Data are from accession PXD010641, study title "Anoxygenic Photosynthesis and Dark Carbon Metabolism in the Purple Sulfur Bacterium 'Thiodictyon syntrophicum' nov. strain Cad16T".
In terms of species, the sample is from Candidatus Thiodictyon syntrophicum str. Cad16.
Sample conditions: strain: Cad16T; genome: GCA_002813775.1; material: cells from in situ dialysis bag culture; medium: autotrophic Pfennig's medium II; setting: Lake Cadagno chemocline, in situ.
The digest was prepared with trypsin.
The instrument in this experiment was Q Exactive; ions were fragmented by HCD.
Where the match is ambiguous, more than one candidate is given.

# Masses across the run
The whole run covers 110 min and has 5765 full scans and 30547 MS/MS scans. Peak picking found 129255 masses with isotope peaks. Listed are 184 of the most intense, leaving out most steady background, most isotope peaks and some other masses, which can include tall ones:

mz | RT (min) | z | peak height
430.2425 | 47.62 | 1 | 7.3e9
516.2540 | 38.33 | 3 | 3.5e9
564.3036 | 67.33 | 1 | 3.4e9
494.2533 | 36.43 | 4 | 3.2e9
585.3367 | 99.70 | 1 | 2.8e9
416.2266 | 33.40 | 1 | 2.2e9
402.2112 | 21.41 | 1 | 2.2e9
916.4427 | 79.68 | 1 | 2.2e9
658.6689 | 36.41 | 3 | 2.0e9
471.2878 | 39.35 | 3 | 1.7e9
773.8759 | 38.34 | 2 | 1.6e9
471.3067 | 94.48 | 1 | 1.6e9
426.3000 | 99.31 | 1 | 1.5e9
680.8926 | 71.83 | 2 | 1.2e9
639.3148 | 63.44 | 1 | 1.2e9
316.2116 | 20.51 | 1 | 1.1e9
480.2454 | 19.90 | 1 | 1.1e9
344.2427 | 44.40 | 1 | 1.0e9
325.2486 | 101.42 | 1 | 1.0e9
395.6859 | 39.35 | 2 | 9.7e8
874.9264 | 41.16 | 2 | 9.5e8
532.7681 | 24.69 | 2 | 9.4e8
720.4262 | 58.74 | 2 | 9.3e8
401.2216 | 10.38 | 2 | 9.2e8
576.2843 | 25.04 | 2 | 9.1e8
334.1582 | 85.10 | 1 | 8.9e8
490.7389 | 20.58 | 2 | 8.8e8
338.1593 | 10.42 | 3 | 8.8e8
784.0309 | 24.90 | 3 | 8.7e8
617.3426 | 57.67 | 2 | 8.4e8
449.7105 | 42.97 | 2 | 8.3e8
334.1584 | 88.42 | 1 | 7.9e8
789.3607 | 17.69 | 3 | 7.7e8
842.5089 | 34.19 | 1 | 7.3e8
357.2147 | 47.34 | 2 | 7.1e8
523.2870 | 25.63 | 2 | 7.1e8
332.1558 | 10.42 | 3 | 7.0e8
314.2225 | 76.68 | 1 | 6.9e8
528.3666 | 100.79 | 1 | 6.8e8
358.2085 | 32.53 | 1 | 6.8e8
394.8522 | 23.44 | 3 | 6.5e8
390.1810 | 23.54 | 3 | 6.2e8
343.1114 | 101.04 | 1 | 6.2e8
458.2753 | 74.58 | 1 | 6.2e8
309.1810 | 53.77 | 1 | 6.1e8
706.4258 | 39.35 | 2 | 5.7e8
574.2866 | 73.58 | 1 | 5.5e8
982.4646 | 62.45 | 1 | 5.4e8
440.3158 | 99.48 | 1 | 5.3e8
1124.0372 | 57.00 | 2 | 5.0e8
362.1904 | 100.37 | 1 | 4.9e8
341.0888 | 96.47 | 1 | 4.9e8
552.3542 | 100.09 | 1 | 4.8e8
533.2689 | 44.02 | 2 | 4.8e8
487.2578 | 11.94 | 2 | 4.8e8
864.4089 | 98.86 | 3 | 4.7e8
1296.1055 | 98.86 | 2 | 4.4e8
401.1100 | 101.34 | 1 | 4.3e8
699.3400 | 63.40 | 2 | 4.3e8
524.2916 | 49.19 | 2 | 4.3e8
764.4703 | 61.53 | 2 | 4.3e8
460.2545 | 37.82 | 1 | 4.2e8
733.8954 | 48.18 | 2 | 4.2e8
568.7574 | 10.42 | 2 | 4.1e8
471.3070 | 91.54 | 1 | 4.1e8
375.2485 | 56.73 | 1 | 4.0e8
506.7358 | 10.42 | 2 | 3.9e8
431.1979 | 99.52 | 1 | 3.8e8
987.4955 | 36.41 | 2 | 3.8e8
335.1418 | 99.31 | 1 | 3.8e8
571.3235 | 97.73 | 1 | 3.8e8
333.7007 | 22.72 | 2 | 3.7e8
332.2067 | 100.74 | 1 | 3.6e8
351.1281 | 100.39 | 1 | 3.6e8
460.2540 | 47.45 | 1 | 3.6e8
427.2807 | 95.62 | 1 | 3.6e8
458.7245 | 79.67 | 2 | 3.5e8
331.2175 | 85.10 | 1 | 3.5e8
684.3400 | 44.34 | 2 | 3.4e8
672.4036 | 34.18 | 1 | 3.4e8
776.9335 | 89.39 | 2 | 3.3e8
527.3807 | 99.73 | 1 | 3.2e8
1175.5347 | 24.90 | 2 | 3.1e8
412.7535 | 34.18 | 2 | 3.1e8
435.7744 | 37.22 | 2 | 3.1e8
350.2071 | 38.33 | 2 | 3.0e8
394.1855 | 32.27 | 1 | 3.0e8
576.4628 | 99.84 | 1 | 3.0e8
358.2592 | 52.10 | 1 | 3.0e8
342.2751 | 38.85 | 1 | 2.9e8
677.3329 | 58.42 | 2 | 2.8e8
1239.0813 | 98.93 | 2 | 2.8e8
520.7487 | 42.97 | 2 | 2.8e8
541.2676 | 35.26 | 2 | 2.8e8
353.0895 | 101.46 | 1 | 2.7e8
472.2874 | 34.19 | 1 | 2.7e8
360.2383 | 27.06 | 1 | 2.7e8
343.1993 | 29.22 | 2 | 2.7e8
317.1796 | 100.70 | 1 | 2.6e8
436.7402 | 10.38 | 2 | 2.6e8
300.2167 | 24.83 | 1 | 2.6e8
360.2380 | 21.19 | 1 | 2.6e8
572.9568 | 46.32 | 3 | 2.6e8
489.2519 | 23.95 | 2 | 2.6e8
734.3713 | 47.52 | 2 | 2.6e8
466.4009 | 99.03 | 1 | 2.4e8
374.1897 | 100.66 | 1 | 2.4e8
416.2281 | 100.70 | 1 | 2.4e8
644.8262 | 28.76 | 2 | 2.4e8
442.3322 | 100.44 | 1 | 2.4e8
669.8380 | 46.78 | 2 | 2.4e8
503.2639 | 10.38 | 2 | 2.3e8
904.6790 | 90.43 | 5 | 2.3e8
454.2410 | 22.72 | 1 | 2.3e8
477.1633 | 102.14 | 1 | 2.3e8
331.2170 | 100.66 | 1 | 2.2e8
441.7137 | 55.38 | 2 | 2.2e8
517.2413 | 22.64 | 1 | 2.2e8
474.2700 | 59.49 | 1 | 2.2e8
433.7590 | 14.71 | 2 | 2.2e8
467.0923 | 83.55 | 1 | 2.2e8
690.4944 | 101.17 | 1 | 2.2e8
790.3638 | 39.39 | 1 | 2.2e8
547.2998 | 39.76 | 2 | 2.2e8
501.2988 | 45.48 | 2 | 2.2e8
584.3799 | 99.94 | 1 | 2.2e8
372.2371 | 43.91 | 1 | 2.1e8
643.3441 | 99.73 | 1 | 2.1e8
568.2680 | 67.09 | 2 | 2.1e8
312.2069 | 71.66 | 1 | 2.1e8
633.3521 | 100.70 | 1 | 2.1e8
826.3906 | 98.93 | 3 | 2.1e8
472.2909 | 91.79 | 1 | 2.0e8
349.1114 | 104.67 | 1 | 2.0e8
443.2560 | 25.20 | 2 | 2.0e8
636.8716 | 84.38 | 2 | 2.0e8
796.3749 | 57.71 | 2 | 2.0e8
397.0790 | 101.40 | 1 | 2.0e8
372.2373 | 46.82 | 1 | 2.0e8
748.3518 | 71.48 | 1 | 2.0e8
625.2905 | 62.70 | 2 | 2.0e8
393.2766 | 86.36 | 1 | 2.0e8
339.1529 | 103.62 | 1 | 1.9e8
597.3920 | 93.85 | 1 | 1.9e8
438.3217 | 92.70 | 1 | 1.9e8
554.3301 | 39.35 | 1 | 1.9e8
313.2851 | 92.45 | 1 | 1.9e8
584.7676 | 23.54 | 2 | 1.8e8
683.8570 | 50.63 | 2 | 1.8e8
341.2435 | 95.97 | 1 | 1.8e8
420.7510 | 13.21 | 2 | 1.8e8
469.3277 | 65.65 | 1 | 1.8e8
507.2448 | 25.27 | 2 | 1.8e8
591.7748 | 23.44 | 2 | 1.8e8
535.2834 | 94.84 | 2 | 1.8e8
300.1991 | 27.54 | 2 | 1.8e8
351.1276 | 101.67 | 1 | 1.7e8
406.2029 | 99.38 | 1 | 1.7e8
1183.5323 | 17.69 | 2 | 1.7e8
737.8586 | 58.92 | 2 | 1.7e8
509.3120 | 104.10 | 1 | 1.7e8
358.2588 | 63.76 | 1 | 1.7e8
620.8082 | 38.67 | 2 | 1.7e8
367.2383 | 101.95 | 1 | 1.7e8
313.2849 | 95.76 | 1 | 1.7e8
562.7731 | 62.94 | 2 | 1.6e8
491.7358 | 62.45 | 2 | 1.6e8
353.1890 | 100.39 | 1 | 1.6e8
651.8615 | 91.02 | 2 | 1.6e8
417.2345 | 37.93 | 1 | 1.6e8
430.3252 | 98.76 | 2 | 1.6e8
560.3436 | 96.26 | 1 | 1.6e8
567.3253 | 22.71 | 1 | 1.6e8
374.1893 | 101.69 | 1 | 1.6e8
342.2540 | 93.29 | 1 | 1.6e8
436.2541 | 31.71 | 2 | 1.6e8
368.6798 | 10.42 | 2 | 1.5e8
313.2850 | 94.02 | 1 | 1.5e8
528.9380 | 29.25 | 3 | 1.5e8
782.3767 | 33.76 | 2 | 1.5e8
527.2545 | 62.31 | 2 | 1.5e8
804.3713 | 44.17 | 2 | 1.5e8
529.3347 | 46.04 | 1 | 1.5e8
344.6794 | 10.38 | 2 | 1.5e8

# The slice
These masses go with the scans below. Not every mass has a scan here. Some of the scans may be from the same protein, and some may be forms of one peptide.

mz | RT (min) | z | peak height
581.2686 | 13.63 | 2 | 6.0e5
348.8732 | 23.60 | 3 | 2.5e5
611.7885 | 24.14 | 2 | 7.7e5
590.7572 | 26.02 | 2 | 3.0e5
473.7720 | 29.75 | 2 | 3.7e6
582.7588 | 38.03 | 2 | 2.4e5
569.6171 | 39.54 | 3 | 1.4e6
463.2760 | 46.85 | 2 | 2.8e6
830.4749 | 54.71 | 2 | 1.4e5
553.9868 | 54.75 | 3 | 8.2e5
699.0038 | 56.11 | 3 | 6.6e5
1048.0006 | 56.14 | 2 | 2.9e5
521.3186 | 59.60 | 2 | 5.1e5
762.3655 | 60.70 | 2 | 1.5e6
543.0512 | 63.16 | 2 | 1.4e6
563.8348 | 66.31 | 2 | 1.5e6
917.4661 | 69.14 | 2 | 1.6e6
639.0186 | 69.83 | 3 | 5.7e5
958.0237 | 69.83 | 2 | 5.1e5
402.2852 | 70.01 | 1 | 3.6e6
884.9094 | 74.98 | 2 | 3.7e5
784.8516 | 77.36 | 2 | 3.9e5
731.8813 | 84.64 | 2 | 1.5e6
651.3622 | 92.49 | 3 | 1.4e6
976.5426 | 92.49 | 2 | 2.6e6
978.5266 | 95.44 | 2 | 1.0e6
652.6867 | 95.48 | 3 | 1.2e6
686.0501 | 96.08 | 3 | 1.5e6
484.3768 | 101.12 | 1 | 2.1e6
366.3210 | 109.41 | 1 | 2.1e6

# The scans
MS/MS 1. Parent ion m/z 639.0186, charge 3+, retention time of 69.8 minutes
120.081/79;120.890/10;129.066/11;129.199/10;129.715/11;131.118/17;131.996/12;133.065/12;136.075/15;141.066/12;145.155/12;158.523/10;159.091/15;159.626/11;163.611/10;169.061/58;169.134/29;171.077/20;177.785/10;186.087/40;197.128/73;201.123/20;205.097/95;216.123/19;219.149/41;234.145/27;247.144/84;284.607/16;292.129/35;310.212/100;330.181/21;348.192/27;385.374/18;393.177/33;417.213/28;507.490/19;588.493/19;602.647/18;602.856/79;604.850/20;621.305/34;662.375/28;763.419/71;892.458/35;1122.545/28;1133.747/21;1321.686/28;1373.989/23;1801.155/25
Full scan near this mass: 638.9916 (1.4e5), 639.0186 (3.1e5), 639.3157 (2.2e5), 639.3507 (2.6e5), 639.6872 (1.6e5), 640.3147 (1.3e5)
Annotation: 234.145: y(2); 662.375: y(6); 763.419: y(7); 892.458: y(8); 1321.686: y(13); 186.087: b(2); 169.061: b(2)-17
Peptide call: GQPVLVGTASIETSELVSK
Estimated probability: 0.90
Protein: Protein translocase subunit SecA (secA, A0A2K8U3E1, Candidatus Thiodictyon)

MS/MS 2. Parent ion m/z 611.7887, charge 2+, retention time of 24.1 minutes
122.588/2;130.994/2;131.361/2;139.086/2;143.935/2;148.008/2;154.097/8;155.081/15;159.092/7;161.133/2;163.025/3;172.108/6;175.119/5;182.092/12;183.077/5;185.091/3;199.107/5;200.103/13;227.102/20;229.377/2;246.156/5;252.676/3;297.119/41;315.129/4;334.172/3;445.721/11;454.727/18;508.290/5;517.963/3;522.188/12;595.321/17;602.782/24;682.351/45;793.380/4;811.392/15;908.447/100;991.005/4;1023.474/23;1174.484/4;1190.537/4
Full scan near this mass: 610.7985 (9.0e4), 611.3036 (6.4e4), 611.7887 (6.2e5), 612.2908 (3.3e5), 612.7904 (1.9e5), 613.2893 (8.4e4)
Annotation: 175.119: y(1); 246.156: y(2); 508.290: y(4); 595.321: y(5); 682.351: y(6); 811.392: y(7); 908.447: y(8); 454.727: y(8)^2; 1023.474: y(9); 200.103: b(2); 315.129: b(3); 793.380: y(7)-18; 445.721: y(8)-18^2; 182.092: b(2)-18; 183.077: b(2)-17; 297.119: b(3)-18; 172.108: a(2); 602.782: precursor-18^2; 199.107: internal PE-28; 227.102: internal PE
Peptide call: QADPESSYVAR
Estimated probability: 0.99
Protein: Phosphoribosyl-ATP pyrophosphatase (hisE, A0A2K8U5M0, Candidatus Thiodictyon)

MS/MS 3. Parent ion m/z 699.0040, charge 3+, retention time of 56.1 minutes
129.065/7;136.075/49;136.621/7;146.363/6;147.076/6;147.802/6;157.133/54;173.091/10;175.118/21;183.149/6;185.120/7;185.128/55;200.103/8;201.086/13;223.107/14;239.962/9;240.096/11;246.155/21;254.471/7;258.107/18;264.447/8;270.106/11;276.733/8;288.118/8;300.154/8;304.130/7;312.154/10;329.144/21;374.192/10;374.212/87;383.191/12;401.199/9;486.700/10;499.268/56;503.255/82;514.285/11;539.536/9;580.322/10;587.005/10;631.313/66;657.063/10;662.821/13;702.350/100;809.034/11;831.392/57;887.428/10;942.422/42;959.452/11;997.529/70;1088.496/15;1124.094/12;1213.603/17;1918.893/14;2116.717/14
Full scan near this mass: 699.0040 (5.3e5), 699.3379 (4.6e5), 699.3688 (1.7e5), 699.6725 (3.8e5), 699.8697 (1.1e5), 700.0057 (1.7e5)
Annotation: 175.118: y(1); 246.155: y(2); 374.212: y(4); 503.255: y(5); 631.313: y(6); 702.350: y(7); 831.392: y(8); 959.452: y(9); 1088.496: y(10); 185.128: b(2); 300.154: b(3); 401.199: b(4); 514.285: b(5); 942.422: y(9)-17; 383.191: b(4)-18; 157.133: a(2); 129.065: internal GA; 173.091: internal TA; 200.103: internal AQ; 201.086: internal AE; 240.096: internal EQ-18; 258.107: internal EQ; 270.106: internal ADT-18; 288.118: internal ADT; 329.144: internal AEQ; 136.075: immonium Y
Peptide call: IADTLTASYAEQEAQEGAAR
Estimated probability: 0.99
Protein: Protein translocase subunit SecA (secA, A0A2K8U3E1, Candidatus Thiodictyon)

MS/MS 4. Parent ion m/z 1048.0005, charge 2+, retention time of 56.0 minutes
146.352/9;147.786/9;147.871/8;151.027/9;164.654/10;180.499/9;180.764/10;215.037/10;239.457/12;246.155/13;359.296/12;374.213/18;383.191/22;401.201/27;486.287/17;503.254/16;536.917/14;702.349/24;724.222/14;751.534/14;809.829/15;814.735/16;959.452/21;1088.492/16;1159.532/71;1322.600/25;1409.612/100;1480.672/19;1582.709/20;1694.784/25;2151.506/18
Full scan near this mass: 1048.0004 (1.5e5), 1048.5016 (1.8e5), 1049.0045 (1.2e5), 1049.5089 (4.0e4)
The same neutral mass as scan 3, at another charge and at about the same time. The peaks in common include scan 3's b(4), y(2), y(4), y(5), y(7), y(9) and y(10).
Annotation: 246.155: y(2); 374.213: y(4); 503.254: y(5); 702.349: y(7); 959.452: y(9); 1088.492: y(10); 1159.532: y(11); 1322.600: y(12); 1409.612: y(13); 1480.672: y(14); 1694.784: y(16); 401.201: b(4); 383.191: b(4)-18
Peptide call: IADTLTASYAEQEAQEGAAR
Estimated probability: 0.99
Protein: Protein translocase subunit SecA (secA, A0A2K8U3E1, Candidatus Thiodictyon)

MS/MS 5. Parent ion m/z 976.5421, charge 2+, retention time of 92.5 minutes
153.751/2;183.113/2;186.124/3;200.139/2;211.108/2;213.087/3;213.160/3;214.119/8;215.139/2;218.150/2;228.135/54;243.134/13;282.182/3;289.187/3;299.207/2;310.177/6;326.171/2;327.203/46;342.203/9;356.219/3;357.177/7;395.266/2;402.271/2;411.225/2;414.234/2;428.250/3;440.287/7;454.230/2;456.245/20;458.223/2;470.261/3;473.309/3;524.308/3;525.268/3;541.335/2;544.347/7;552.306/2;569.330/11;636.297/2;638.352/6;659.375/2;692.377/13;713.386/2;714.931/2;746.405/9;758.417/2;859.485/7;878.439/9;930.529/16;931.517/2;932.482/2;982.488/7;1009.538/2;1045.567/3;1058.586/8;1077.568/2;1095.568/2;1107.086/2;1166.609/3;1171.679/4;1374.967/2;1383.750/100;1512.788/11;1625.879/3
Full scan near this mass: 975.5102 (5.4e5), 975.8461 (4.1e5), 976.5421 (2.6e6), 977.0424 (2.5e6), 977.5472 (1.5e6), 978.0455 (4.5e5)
Annotation: 218.150: y(2); 289.187: y(3); 402.271: y(4); 473.309: y(5); 544.347: y(6); 659.375: y(7); 746.405: y(8); 859.485: y(9); 930.529: y(10); 1058.586: y(11); 1171.679: y(12); 1383.750: y(14); 692.377: y(14)^2; 1512.788: y(15); 1625.879: y(16); 228.135: b(2); 327.203: b(3); 440.287: b(4); 569.330: b(5); 211.108: b(2)-17; 310.177: b(3)-17; 552.306: b(5)-17; 200.139: a(2); 299.207: a(3); 541.335: a(5); 186.124: internal NV-28; 213.087: internal PD; 213.160: internal VL; 214.119: internal NV; 215.139: internal LE-28; 243.134: internal LE; 326.171: internal PDL; 342.203: internal VLE; 357.177: internal DLQ; 454.230: internal PDLQ; 456.245: internal NVLE; 525.268: internal PDLQA; 638.352: internal PDLQAL
Peptide call: INVLEPDLQALSDAALAAK
Estimated probability: 0.99
Protein: Protein translocase subunit SecA (secA, A0A2K8U3E1, Candidatus Thiodictyon)

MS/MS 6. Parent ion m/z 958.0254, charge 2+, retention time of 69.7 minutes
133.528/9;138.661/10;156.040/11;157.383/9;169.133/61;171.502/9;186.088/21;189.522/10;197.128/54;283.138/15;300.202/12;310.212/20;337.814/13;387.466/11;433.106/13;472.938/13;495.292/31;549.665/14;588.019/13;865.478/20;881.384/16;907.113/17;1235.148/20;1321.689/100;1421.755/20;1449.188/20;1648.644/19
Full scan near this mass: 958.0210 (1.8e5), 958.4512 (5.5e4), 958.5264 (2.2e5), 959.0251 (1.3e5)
Annotation: 1321.689: y(13); 865.478: y(17)^2; 186.088: b(2); 283.138: b(3); 495.292: b(5); 310.212: internal PVL
Peptide call: GQPVLVGTASIETSELVSK
Estimated probability: 0.60
Protein: Protein translocase subunit SecA (secA, A0A2K8U3E1, Candidatus Thiodictyon), if the peptide is right

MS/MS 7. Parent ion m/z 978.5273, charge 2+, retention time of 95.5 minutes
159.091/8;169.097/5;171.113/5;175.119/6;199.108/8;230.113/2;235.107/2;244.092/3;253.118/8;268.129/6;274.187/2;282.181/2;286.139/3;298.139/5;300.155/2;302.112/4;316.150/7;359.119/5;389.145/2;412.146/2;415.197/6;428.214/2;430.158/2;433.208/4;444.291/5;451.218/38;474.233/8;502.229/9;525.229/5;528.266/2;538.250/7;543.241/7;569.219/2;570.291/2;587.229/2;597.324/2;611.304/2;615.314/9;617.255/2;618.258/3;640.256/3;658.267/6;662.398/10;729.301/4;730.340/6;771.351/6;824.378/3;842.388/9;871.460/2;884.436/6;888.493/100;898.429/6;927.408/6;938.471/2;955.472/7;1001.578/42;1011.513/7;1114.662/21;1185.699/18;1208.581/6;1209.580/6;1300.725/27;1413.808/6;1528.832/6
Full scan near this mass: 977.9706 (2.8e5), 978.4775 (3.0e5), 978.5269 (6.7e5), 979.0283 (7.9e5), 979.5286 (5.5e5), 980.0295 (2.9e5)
Annotation: 175.119: y(1); 274.187: y(2); 444.291: y(4); 662.398: y(6); 888.493: y(8); 1001.578: y(9); 1114.662: y(10); 1185.699: y(11); 1300.725: y(12); 1413.808: y(13); 1528.832: y(14); 428.214: b(5); 543.241: b(6); 771.351: b(8); 842.388: b(9); 955.472: b(10); 871.460: y(8)-17; 525.229: b(6)-18; 824.378: b(9)-18; 171.113: internal AV; 244.092: internal GGE; 298.139: internal PEA; 300.155: internal LDA; 359.119: internal GGED; 615.314: internal PEAFAV
Peptide call: LAGGEDLDALLPEAFAVVR
Estimated probability: 0.99
Protein: Protein translocase subunit SecA (secA, A0A2K8U3E1, Candidatus Thiodictyon)

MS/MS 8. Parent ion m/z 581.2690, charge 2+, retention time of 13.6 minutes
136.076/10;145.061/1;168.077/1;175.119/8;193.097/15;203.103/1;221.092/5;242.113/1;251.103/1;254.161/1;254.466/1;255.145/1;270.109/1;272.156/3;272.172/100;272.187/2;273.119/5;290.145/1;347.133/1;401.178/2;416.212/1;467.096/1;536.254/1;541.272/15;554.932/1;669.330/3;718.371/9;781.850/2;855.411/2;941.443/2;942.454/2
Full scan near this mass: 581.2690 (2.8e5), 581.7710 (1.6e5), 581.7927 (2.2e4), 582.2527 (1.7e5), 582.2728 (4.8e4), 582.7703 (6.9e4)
Annotation: 175.119: y(1); 272.172: y(2); 541.272: y(5); 669.330: y(6); 941.443: y(9); 221.092: b(2); 254.161: y(2)-18; 255.145: y(2)-17; 347.133: b(4)-18; 193.097: a(2); 145.061: internal SG; 251.103: internal YS; 270.109: internal PGD; 273.119: internal SGQ; 401.178: internal SGQQ; 136.076: immonium Y
Peptide call: GYSGQQPGDPR
Estimated probability: 0.99
Protein: Short-chain dehydrogenase/reductase (THSYN_25430, A0A2K8UED4, Candidatus Thiodictyon)

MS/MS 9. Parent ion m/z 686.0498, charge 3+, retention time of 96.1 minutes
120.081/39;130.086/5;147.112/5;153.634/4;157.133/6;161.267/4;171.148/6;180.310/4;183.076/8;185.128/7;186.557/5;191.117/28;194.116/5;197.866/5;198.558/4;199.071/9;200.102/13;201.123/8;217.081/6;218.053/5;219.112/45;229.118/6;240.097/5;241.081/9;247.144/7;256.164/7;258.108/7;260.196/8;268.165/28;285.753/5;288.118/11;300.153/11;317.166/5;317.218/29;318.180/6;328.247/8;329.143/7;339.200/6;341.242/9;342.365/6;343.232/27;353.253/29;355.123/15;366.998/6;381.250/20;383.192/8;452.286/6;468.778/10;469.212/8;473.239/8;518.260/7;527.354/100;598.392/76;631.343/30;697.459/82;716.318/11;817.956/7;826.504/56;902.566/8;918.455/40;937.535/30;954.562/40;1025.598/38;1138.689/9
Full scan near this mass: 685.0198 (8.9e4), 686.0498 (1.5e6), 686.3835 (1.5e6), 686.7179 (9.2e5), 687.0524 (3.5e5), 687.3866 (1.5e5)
Annotation: 147.112: y(1); 260.196: y(2); 317.218: y(3); 527.354: y(5); 598.392: y(6); 697.459: y(7); 826.504: y(8); 954.562: y(9); 1025.598: y(10); 1138.689: y(11); 219.112: b(2); 318.180: b(3); 518.260: b(5); 631.343: b(6); 918.455: b(9); 130.086: y(1)-17; 937.535: y(9)-17; 468.778: y(9)-18^2; 191.117: a(2); 157.133: internal AL-28; 185.128: internal AL; 199.071: internal SE-18; 200.102: internal AQ; 201.123: internal LS; 217.081: internal SE; 229.118: internal VE; 240.097: internal QE-18; 256.164: internal ALA; 258.108: internal QE; 268.165: internal VAP; 288.118: internal SEA; 300.153: internal AVE; 329.143: internal AQE; 339.200: internal APLG; 381.250: internal VAPL; 120.081: immonium F
Peptide call: FAVEALSEALAQEVAPLGIK
Estimated probability: 0.99
Protein: Short-chain dehydrogenase/reductase (THSYN_25430, A0A2K8UED4, Candidatus Thiodictyon)

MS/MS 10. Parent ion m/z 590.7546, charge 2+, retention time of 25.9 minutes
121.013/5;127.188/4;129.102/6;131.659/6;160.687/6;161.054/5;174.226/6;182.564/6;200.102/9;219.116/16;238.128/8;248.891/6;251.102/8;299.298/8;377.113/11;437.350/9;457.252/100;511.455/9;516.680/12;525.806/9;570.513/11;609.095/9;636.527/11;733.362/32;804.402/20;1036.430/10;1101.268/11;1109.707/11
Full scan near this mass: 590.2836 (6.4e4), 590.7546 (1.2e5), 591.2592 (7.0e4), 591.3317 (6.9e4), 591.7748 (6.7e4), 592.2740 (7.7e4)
Annotation: 457.252: y(4); 733.362: y(6); 804.402: y(7); 377.113: b(3)
Peptide call: DNM[+15.9949]AFEPGQR
Estimated probability: 0.90
Protein: Protein translocase subunit SecA (secA, A0A2K8U3E1, Candidatus Thiodictyon)

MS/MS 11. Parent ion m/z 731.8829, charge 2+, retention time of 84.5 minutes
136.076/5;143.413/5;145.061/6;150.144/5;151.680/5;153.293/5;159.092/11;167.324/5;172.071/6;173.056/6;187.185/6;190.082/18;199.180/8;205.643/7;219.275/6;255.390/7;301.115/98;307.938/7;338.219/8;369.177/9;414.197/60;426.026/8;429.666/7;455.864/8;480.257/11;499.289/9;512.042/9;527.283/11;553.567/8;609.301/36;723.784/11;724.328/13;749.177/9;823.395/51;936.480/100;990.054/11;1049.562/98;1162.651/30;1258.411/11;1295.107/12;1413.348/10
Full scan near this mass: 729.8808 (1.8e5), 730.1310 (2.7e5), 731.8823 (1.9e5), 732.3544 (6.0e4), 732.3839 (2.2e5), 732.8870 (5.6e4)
Annotation: 480.257: y(4); 609.301: y(5); 724.328: y(6); 823.395: y(7); 936.480: y(8); 1049.562: y(9); 1162.651: y(10); 173.056: b(2); 301.115: b(3); 414.197: b(4); 527.283: b(5); 145.061: a(2); 499.289: a(5)
Peptide call: DGQIIIVDEFTGR
Estimated probability: 0.99
Protein: Protein translocase subunit SecA (secA, A0A2K8U3E1, Candidatus Thiodictyon)

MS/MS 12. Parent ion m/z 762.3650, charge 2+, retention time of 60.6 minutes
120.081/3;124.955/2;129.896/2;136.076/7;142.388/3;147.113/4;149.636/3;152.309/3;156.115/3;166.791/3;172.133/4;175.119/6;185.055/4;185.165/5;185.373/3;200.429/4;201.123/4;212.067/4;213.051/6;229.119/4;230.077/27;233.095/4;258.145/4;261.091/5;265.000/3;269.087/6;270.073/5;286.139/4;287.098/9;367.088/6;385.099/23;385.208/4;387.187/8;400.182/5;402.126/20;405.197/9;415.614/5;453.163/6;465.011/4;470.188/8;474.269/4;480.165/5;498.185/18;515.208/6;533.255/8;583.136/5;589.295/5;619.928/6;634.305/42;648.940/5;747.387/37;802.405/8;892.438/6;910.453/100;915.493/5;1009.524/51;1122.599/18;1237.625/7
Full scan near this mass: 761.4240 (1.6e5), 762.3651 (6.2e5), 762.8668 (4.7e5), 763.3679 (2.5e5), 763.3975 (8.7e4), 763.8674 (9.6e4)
Annotation: 147.113: y(1); 405.197: y(3); 533.255: y(4); 634.305: y(5); 747.387: y(6); 910.453: y(7); 1009.524: y(8); 1122.599: y(9); 1237.625: y(10); 230.077: b(2); 287.098: b(3); 402.126: b(4); 515.208: b(5); 258.145: y(2)-18; 387.187: y(3)-18; 892.438: y(7)-18; 212.067: b(2)-18; 213.051: b(2)-17; 269.087: b(3)-18; 270.073: b(3)-17; 385.099: b(4)-17; 498.185: b(5)-17; 201.123: internal DL-28; 229.119: internal DL; 286.139: internal GDL; 385.208: internal GDLV; 400.182: internal NGDL; 136.076: immonium Y
Peptide call: DNGDLVYLTQEEK
Estimated probability: 0.99
Protein: Protein translocase subunit SecA (secA, A0A2K8U3E1, Candidatus Thiodictyon)

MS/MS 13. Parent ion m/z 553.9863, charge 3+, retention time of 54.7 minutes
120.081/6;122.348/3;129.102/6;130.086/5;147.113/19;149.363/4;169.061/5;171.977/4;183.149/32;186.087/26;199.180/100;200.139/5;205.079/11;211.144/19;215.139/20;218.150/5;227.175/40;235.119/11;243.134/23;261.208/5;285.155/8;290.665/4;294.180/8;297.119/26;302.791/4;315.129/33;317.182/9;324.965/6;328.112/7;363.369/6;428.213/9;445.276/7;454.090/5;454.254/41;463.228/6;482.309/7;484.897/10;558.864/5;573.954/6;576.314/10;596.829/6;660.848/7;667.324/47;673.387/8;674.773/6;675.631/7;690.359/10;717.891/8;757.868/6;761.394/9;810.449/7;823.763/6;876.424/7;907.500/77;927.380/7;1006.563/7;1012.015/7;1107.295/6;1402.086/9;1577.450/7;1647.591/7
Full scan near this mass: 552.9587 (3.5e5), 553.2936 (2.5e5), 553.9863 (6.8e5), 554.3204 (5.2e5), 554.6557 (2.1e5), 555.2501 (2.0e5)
Annotation: 147.113: y(1); 218.150: y(2); 445.276: y(4); 673.387: y(6); 810.449: y(7); 907.500: y(8); 454.254: y(8)^2; 1006.563: y(9); 660.848: y(12)^2; 227.175: b(2); 129.102: y(1)-18; 130.086: y(1)-17; 200.139: y(2)-18; 199.180: a(2); 285.155: internal GQV; 297.119: internal EGQ-18; 315.129: internal EGQ; 428.213: internal IEGQ; 463.228: internal VPHE; 576.314: internal PHEVL; 690.359: internal PHEVLN
Peptide call: LLIEGQVPHEVLNAK
Estimated probability: 0.99
Protein: Protein translocase subunit SecA (secA, A0A2K8U3E1, Candidatus Thiodictyon)

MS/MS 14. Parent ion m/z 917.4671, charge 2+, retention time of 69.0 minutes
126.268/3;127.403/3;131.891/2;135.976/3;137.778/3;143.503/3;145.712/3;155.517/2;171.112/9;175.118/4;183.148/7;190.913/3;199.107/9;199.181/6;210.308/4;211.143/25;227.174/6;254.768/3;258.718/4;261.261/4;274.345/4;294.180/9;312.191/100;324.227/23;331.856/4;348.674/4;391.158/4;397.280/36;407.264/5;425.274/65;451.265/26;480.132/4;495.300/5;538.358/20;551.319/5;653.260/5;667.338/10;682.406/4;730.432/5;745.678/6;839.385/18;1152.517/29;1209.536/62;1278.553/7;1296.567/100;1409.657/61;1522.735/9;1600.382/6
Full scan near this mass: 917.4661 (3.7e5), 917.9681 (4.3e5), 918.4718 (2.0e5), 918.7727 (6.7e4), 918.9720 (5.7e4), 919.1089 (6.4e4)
Annotation: 175.118: y(1); 451.265: y(3); 667.338: y(5); 839.385: y(7); 1152.517: y(10); 1209.536: y(11); 1296.567: y(12); 1409.657: y(13); 1522.735: y(14); 199.107: b(2); 312.191: b(3); 425.274: b(4); 538.358: b(5); 682.406: b(7); 1278.553: y(12)-18; 294.180: b(3)-18; 407.264: b(4)-18; 171.112: a(2); 397.280: a(4); 183.148: internal PL-28; 199.181: internal LI-28; 211.143: internal PL; 227.174: internal LI; 324.227: internal PLI
Peptide call: TPLIISGPSEGDTDLYR
Estimated probability: 0.99
Protein: Protein translocase subunit SecA (secA, A0A2K8U3E1, Candidatus Thiodictyon)

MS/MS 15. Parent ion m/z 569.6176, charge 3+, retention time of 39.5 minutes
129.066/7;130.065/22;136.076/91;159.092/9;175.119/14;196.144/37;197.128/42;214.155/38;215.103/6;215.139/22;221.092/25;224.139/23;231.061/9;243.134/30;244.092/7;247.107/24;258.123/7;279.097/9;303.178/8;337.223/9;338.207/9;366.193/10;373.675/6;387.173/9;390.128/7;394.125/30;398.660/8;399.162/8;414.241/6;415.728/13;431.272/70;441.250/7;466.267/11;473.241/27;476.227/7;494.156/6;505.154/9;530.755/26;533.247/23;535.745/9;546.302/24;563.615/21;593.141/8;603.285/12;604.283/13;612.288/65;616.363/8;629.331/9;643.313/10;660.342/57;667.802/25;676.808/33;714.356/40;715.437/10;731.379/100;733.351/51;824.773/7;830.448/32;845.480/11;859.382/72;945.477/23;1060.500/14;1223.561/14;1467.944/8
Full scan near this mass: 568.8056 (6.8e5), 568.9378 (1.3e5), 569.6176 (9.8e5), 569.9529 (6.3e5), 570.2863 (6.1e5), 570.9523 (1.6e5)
Annotation: 431.272: y(3); 546.302: y(4); 660.342: y(5); 731.379: y(6); 366.193: y(6)^2; 830.448: y(7); 415.728: y(7)^2; 945.477: y(8); 473.241: y(8)^2; 1060.500: y(9); 530.755: y(9)^2; 1223.561: y(10); 612.288: y(10)^2; 676.808: y(11)^2; 733.351: y(12)^2; 643.313: y(5)-17; 714.356: y(6)-17; 603.285: y(10)-18^2; 667.802: y(11)-18^2; 224.139: b(2)-18; 337.223: b(3)-18; 338.207: b(3)-17; 466.267: b(4)-18; 629.331: b(5)-18; 859.382: b(7)-18; 214.155: a(2); 563.615: precursor-18^3; 215.103: internal DV; 215.139: internal LE-28; 231.061: internal DD; 243.134: internal LE; 244.092: internal DQ; 279.097: internal YD; 394.125: internal YDD; 136.076: immonium Y
Peptide call: QLLEYDDVANDQRK
Estimated probability: 0.99
Protein: Protein translocase subunit SecA (secA, A0A2K8U3E1, Candidatus Thiodictyon)

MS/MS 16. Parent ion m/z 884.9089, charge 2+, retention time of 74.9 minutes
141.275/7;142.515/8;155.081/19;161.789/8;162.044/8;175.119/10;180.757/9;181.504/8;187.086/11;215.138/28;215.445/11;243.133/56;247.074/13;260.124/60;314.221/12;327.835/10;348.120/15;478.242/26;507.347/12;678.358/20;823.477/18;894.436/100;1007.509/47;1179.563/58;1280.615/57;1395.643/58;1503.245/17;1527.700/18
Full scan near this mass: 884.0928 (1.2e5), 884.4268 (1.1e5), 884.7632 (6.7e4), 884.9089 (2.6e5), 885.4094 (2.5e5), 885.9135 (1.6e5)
Annotation: 175.119: y(1); 478.242: y(4); 678.358: y(6); 894.436: y(8); 1007.509: y(9); 1179.563: y(11); 1280.615: y(12); 1395.643: y(13); 243.133: b(2); 215.138: a(2); 247.074: internal MD; 348.120: internal MDT
Peptide call: ELMDTGDISETVTAMR
Estimated probability: 0.99
Protein: Protein translocase subunit SecA (secA, A0A2K8U3E1, Candidatus Thiodictyon)

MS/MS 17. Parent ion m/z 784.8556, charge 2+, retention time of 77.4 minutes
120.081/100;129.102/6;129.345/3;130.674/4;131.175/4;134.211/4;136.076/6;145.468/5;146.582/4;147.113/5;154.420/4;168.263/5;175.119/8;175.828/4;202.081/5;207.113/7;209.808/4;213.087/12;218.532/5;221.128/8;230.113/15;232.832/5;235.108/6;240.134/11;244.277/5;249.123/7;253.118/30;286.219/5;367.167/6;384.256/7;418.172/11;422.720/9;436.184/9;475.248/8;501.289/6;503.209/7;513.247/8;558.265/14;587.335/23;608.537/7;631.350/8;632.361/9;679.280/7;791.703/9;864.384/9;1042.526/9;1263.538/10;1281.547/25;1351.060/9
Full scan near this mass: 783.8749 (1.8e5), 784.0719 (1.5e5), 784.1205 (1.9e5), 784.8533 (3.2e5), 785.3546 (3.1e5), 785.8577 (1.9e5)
Annotation: no assignments
Peptide call: not identified

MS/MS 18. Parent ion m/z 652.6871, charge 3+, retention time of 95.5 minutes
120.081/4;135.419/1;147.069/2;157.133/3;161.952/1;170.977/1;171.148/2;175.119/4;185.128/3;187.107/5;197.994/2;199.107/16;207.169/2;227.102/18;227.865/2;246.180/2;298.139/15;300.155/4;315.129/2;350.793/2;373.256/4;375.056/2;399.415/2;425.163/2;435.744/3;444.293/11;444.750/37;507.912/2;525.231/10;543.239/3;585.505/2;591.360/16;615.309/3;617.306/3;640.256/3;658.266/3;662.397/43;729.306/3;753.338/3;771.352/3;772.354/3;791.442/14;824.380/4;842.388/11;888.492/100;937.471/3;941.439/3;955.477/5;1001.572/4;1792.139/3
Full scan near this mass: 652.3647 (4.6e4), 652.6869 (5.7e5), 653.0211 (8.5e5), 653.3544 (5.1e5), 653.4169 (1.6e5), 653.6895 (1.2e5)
Same neutral mass as scan 7, in a different charge state and at about the same time. The peaks in common include scan 7's b(8), b(9), b(10), y(1), y(4), y(6), y(8) and y(9).
Annotation: 175.119: y(1); 373.256: y(3); 444.293: y(4); 591.360: y(5); 662.397: y(6); 791.442: y(7); 888.492: y(8); 444.750: y(8)^2; 1001.572: y(9); 185.128: b(2); 543.239: b(6); 771.352: b(8); 842.388: b(9); 955.477: b(10); 435.744: y(8)-18^2; 525.231: b(6)-18; 753.338: b(8)-18; 824.380: b(9)-18; 157.133: a(2); 199.107: internal PE-28; 227.102: internal PE; 298.139: internal PEA; 300.155: internal LDA; 315.129: internal AGGE; 615.309: internal PEAFAV; 120.081: immonium F
Peptide call: LAGGEDLDALLPEAFAVVR
Estimated probability: 0.95
Protein: Protein translocase subunit SecA (secA, A0A2K8U3E1, Candidatus Thiodictyon)

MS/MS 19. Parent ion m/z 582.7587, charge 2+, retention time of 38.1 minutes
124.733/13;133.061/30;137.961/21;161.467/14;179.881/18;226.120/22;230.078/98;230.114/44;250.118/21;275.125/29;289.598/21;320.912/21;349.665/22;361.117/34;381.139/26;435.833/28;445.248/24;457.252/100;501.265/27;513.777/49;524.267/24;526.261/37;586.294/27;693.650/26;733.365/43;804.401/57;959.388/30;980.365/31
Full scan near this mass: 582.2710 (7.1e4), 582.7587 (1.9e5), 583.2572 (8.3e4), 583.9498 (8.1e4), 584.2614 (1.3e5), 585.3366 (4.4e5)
Against scan 10, the neutral mass is about 15.99 Da lighter. The peaks in common include scan 10's y(4), y(6) and y(7). Shifted by that mass: that scan's b(3) to 361.117.
Annotation: 457.252: y(4); 586.294: y(5); 733.365: y(6); 804.401: y(7); 230.078: b(2); 361.117: b(3)
Peptide call: DNMAFEPGQR
Estimated probability: 0.99
Protein: Protein translocase subunit SecA (secA, A0A2K8U3E1, Candidatus Thiodictyon)

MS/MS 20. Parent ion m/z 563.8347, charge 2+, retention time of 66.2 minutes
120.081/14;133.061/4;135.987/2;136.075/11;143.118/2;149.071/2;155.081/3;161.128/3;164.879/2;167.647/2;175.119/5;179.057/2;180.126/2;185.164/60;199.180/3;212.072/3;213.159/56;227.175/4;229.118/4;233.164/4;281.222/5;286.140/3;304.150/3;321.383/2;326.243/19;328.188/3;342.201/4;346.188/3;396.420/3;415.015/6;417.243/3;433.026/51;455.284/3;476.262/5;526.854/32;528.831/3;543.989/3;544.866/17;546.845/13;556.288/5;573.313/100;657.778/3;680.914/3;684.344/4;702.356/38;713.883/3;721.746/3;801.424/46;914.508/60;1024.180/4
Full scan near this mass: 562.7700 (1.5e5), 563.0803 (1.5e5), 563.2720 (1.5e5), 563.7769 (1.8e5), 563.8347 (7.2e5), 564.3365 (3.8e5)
Annotation: 175.119: y(1); 476.262: y(4); 573.313: y(5); 702.356: y(6); 801.424: y(7); 914.508: y(8); 213.159: b(2); 326.243: b(3); 556.288: y(5)-17; 684.344: y(6)-18; 185.164: a(2); 155.081: internal PG; 199.180: internal LL-28; 227.175: internal LL; 229.118: internal VE; 342.201: internal LVE; 455.284: internal LLVE; 120.081: immonium F
Peptide call: VLLVEPGPFR
Estimated probability: 0.99
Protein: Short-chain dehydrogenase/reductase (THSYN_25430, A0A2K8UED4, Candidatus Thiodictyon)

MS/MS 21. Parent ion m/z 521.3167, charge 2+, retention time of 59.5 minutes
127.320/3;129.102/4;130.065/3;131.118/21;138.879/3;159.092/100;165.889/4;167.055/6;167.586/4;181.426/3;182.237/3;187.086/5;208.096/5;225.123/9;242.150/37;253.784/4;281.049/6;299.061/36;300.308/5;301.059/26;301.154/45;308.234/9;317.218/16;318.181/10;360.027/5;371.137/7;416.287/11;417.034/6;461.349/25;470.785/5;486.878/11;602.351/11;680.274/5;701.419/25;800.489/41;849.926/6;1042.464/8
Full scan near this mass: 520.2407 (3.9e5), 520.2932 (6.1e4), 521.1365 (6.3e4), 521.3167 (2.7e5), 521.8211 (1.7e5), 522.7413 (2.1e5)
Annotation: 317.218: y(3); 416.287: y(4); 602.351: y(6); 701.419: y(7); 800.489: y(8); 242.150: b(2); 129.102: y(1)-18; 225.123: b(2)-17
Peptide call: LQVVADVLGK
Estimated probability: 0.85
Protein: DUF155 domain-containing protein (THSYN_07355, A0A2K8U5C1, Candidatus Thiodictyon)

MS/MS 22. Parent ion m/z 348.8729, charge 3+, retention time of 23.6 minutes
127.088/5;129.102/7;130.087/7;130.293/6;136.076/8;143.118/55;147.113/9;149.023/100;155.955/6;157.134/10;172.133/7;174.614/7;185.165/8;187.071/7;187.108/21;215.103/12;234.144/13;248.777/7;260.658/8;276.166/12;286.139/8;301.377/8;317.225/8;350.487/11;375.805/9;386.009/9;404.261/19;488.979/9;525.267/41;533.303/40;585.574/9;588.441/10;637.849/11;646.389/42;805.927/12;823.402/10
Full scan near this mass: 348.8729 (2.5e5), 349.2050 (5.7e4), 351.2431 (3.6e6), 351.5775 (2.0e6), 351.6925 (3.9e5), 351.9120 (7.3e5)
Annotation: 147.113: y(1); 404.261: y(3); 533.303: y(4); 646.389: y(5); 129.102: y(1)-18; 130.087: y(1)-17; 157.134: a(2); 286.139: internal ADV
Peptide call: LADVLETRK
Estimated probability: 0.85
Protein: Phosphoribosyl-ATP pyrophosphatase (hisE, A0A2K8U5M0, Candidatus Thiodictyon)

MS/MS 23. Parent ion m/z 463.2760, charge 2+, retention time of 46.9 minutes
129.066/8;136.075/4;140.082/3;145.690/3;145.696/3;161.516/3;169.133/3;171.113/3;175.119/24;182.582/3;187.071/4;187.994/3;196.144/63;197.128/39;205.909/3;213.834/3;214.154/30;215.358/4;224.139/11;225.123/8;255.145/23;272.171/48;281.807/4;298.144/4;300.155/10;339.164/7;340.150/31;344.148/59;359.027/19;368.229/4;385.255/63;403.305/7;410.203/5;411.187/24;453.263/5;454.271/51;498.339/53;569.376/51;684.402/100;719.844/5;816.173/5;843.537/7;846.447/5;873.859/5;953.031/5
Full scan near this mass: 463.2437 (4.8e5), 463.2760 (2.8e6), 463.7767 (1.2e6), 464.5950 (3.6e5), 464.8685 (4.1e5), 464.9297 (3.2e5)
Annotation: 175.119: y(1); 272.171: y(2); 385.255: y(3); 498.339: y(4); 569.376: y(5); 684.402: y(6); 255.145: y(2)-17; 368.229: y(3)-17; 224.139: b(2)-18; 225.123: b(2)-17; 339.164: b(3)-18; 340.150: b(3)-17; 410.203: b(4)-18; 411.187: b(4)-17; 214.154: a(2); 454.271: precursor-18^2; 187.071: internal DA; 300.155: internal IDA
Peptide call: QIDAIIPR
Estimated probability: 0.99
Protein: Protein translocase subunit SecA (secA, A0A2K8U3E1, Candidatus Thiodictyon)

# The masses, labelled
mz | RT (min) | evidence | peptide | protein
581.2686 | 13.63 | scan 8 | GYSGQQPGDPR | Short-chain dehydrogenase/reductase (A0A2K8UED4)
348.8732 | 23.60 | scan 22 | LADVLETRK | hisE
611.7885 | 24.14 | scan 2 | QADPESSYVAR | hisE
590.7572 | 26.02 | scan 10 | DNM[+15.9949]AFEPGQR | secA
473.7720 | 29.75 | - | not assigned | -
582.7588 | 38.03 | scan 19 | DNMAFEPGQR | secA
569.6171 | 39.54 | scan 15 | QLLEYDDVANDQRK | secA
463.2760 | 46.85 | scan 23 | QIDAIIPR | secA
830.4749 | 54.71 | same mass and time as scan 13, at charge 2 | LLIEGQVPHEVLNAK | secA
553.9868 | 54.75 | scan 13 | LLIEGQVPHEVLNAK | secA
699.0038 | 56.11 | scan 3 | IADTLTASYAEQEAQEGAAR | secA
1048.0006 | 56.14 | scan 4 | IADTLTASYAEQEAQEGAAR | secA
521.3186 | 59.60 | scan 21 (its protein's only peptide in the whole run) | LQVVADVLGK | DUF155 domain-containing protein (A0A2K8U5C1) (rests on one peptide)
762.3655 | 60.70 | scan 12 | DNGDLVYLTQEEK | secA
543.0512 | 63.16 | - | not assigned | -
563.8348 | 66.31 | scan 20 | VLLVEPGPFR | Short-chain dehydrogenase/reductase (A0A2K8UED4)
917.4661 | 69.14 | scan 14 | TPLIISGPSEGDTDLYR | secA
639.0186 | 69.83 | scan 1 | GQPVLVGTASIETSELVSK | secA
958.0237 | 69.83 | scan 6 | GQPVLVGTASIETSELVSK (uncertain) | secA, if the peptide is right
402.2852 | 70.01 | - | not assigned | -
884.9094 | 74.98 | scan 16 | ELMDTGDISETVTAMR | secA
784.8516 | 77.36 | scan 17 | not assigned | -
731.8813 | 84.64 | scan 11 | DGQIIIVDEFTGR | secA
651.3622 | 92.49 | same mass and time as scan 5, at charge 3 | INVLEPDLQALSDAALAAK | secA
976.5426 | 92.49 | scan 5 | INVLEPDLQALSDAALAAK | secA
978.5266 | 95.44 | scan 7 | LAGGEDLDALLPEAFAVVR | secA
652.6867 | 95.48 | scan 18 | LAGGEDLDALLPEAFAVVR | secA
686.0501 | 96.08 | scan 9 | FAVEALSEALAQEVAPLGIK | Short-chain dehydrogenase/reductase (A0A2K8UED4)
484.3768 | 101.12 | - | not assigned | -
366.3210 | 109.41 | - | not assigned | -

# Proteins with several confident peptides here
- Scans 1, 3, 4, 5, 7, 10, 11, 12, 13, 14, 15, 16, 18, 19 and 23: 12 peptides of Protein translocase subunit SecA (secA, A0A2K8U3E1, Candidatus Thiodictyon). These scans cover residues 28-46, 54-72, 216-225, 248-272, 360-372, 452-464, 479-512, 672-685, 693-708 and 767-786 of its 937 residues. Scan 6 may belong here too.
- Scans 2 and 22: 2 peptides of Phosphoribosyl-ATP pyrophosphatase (hisE, A0A2K8U5M0, Candidatus Thiodictyon). These scans cover residues 8-27 of its 112 residues.
- Scans 8, 9 and 20: 3 peptides of Short-chain dehydrogenase/reductase (THSYN_25430, A0A2K8UED4, Candidatus Thiodictyon). These scans cover residues 158-187 and 218-228 of its 285 residues.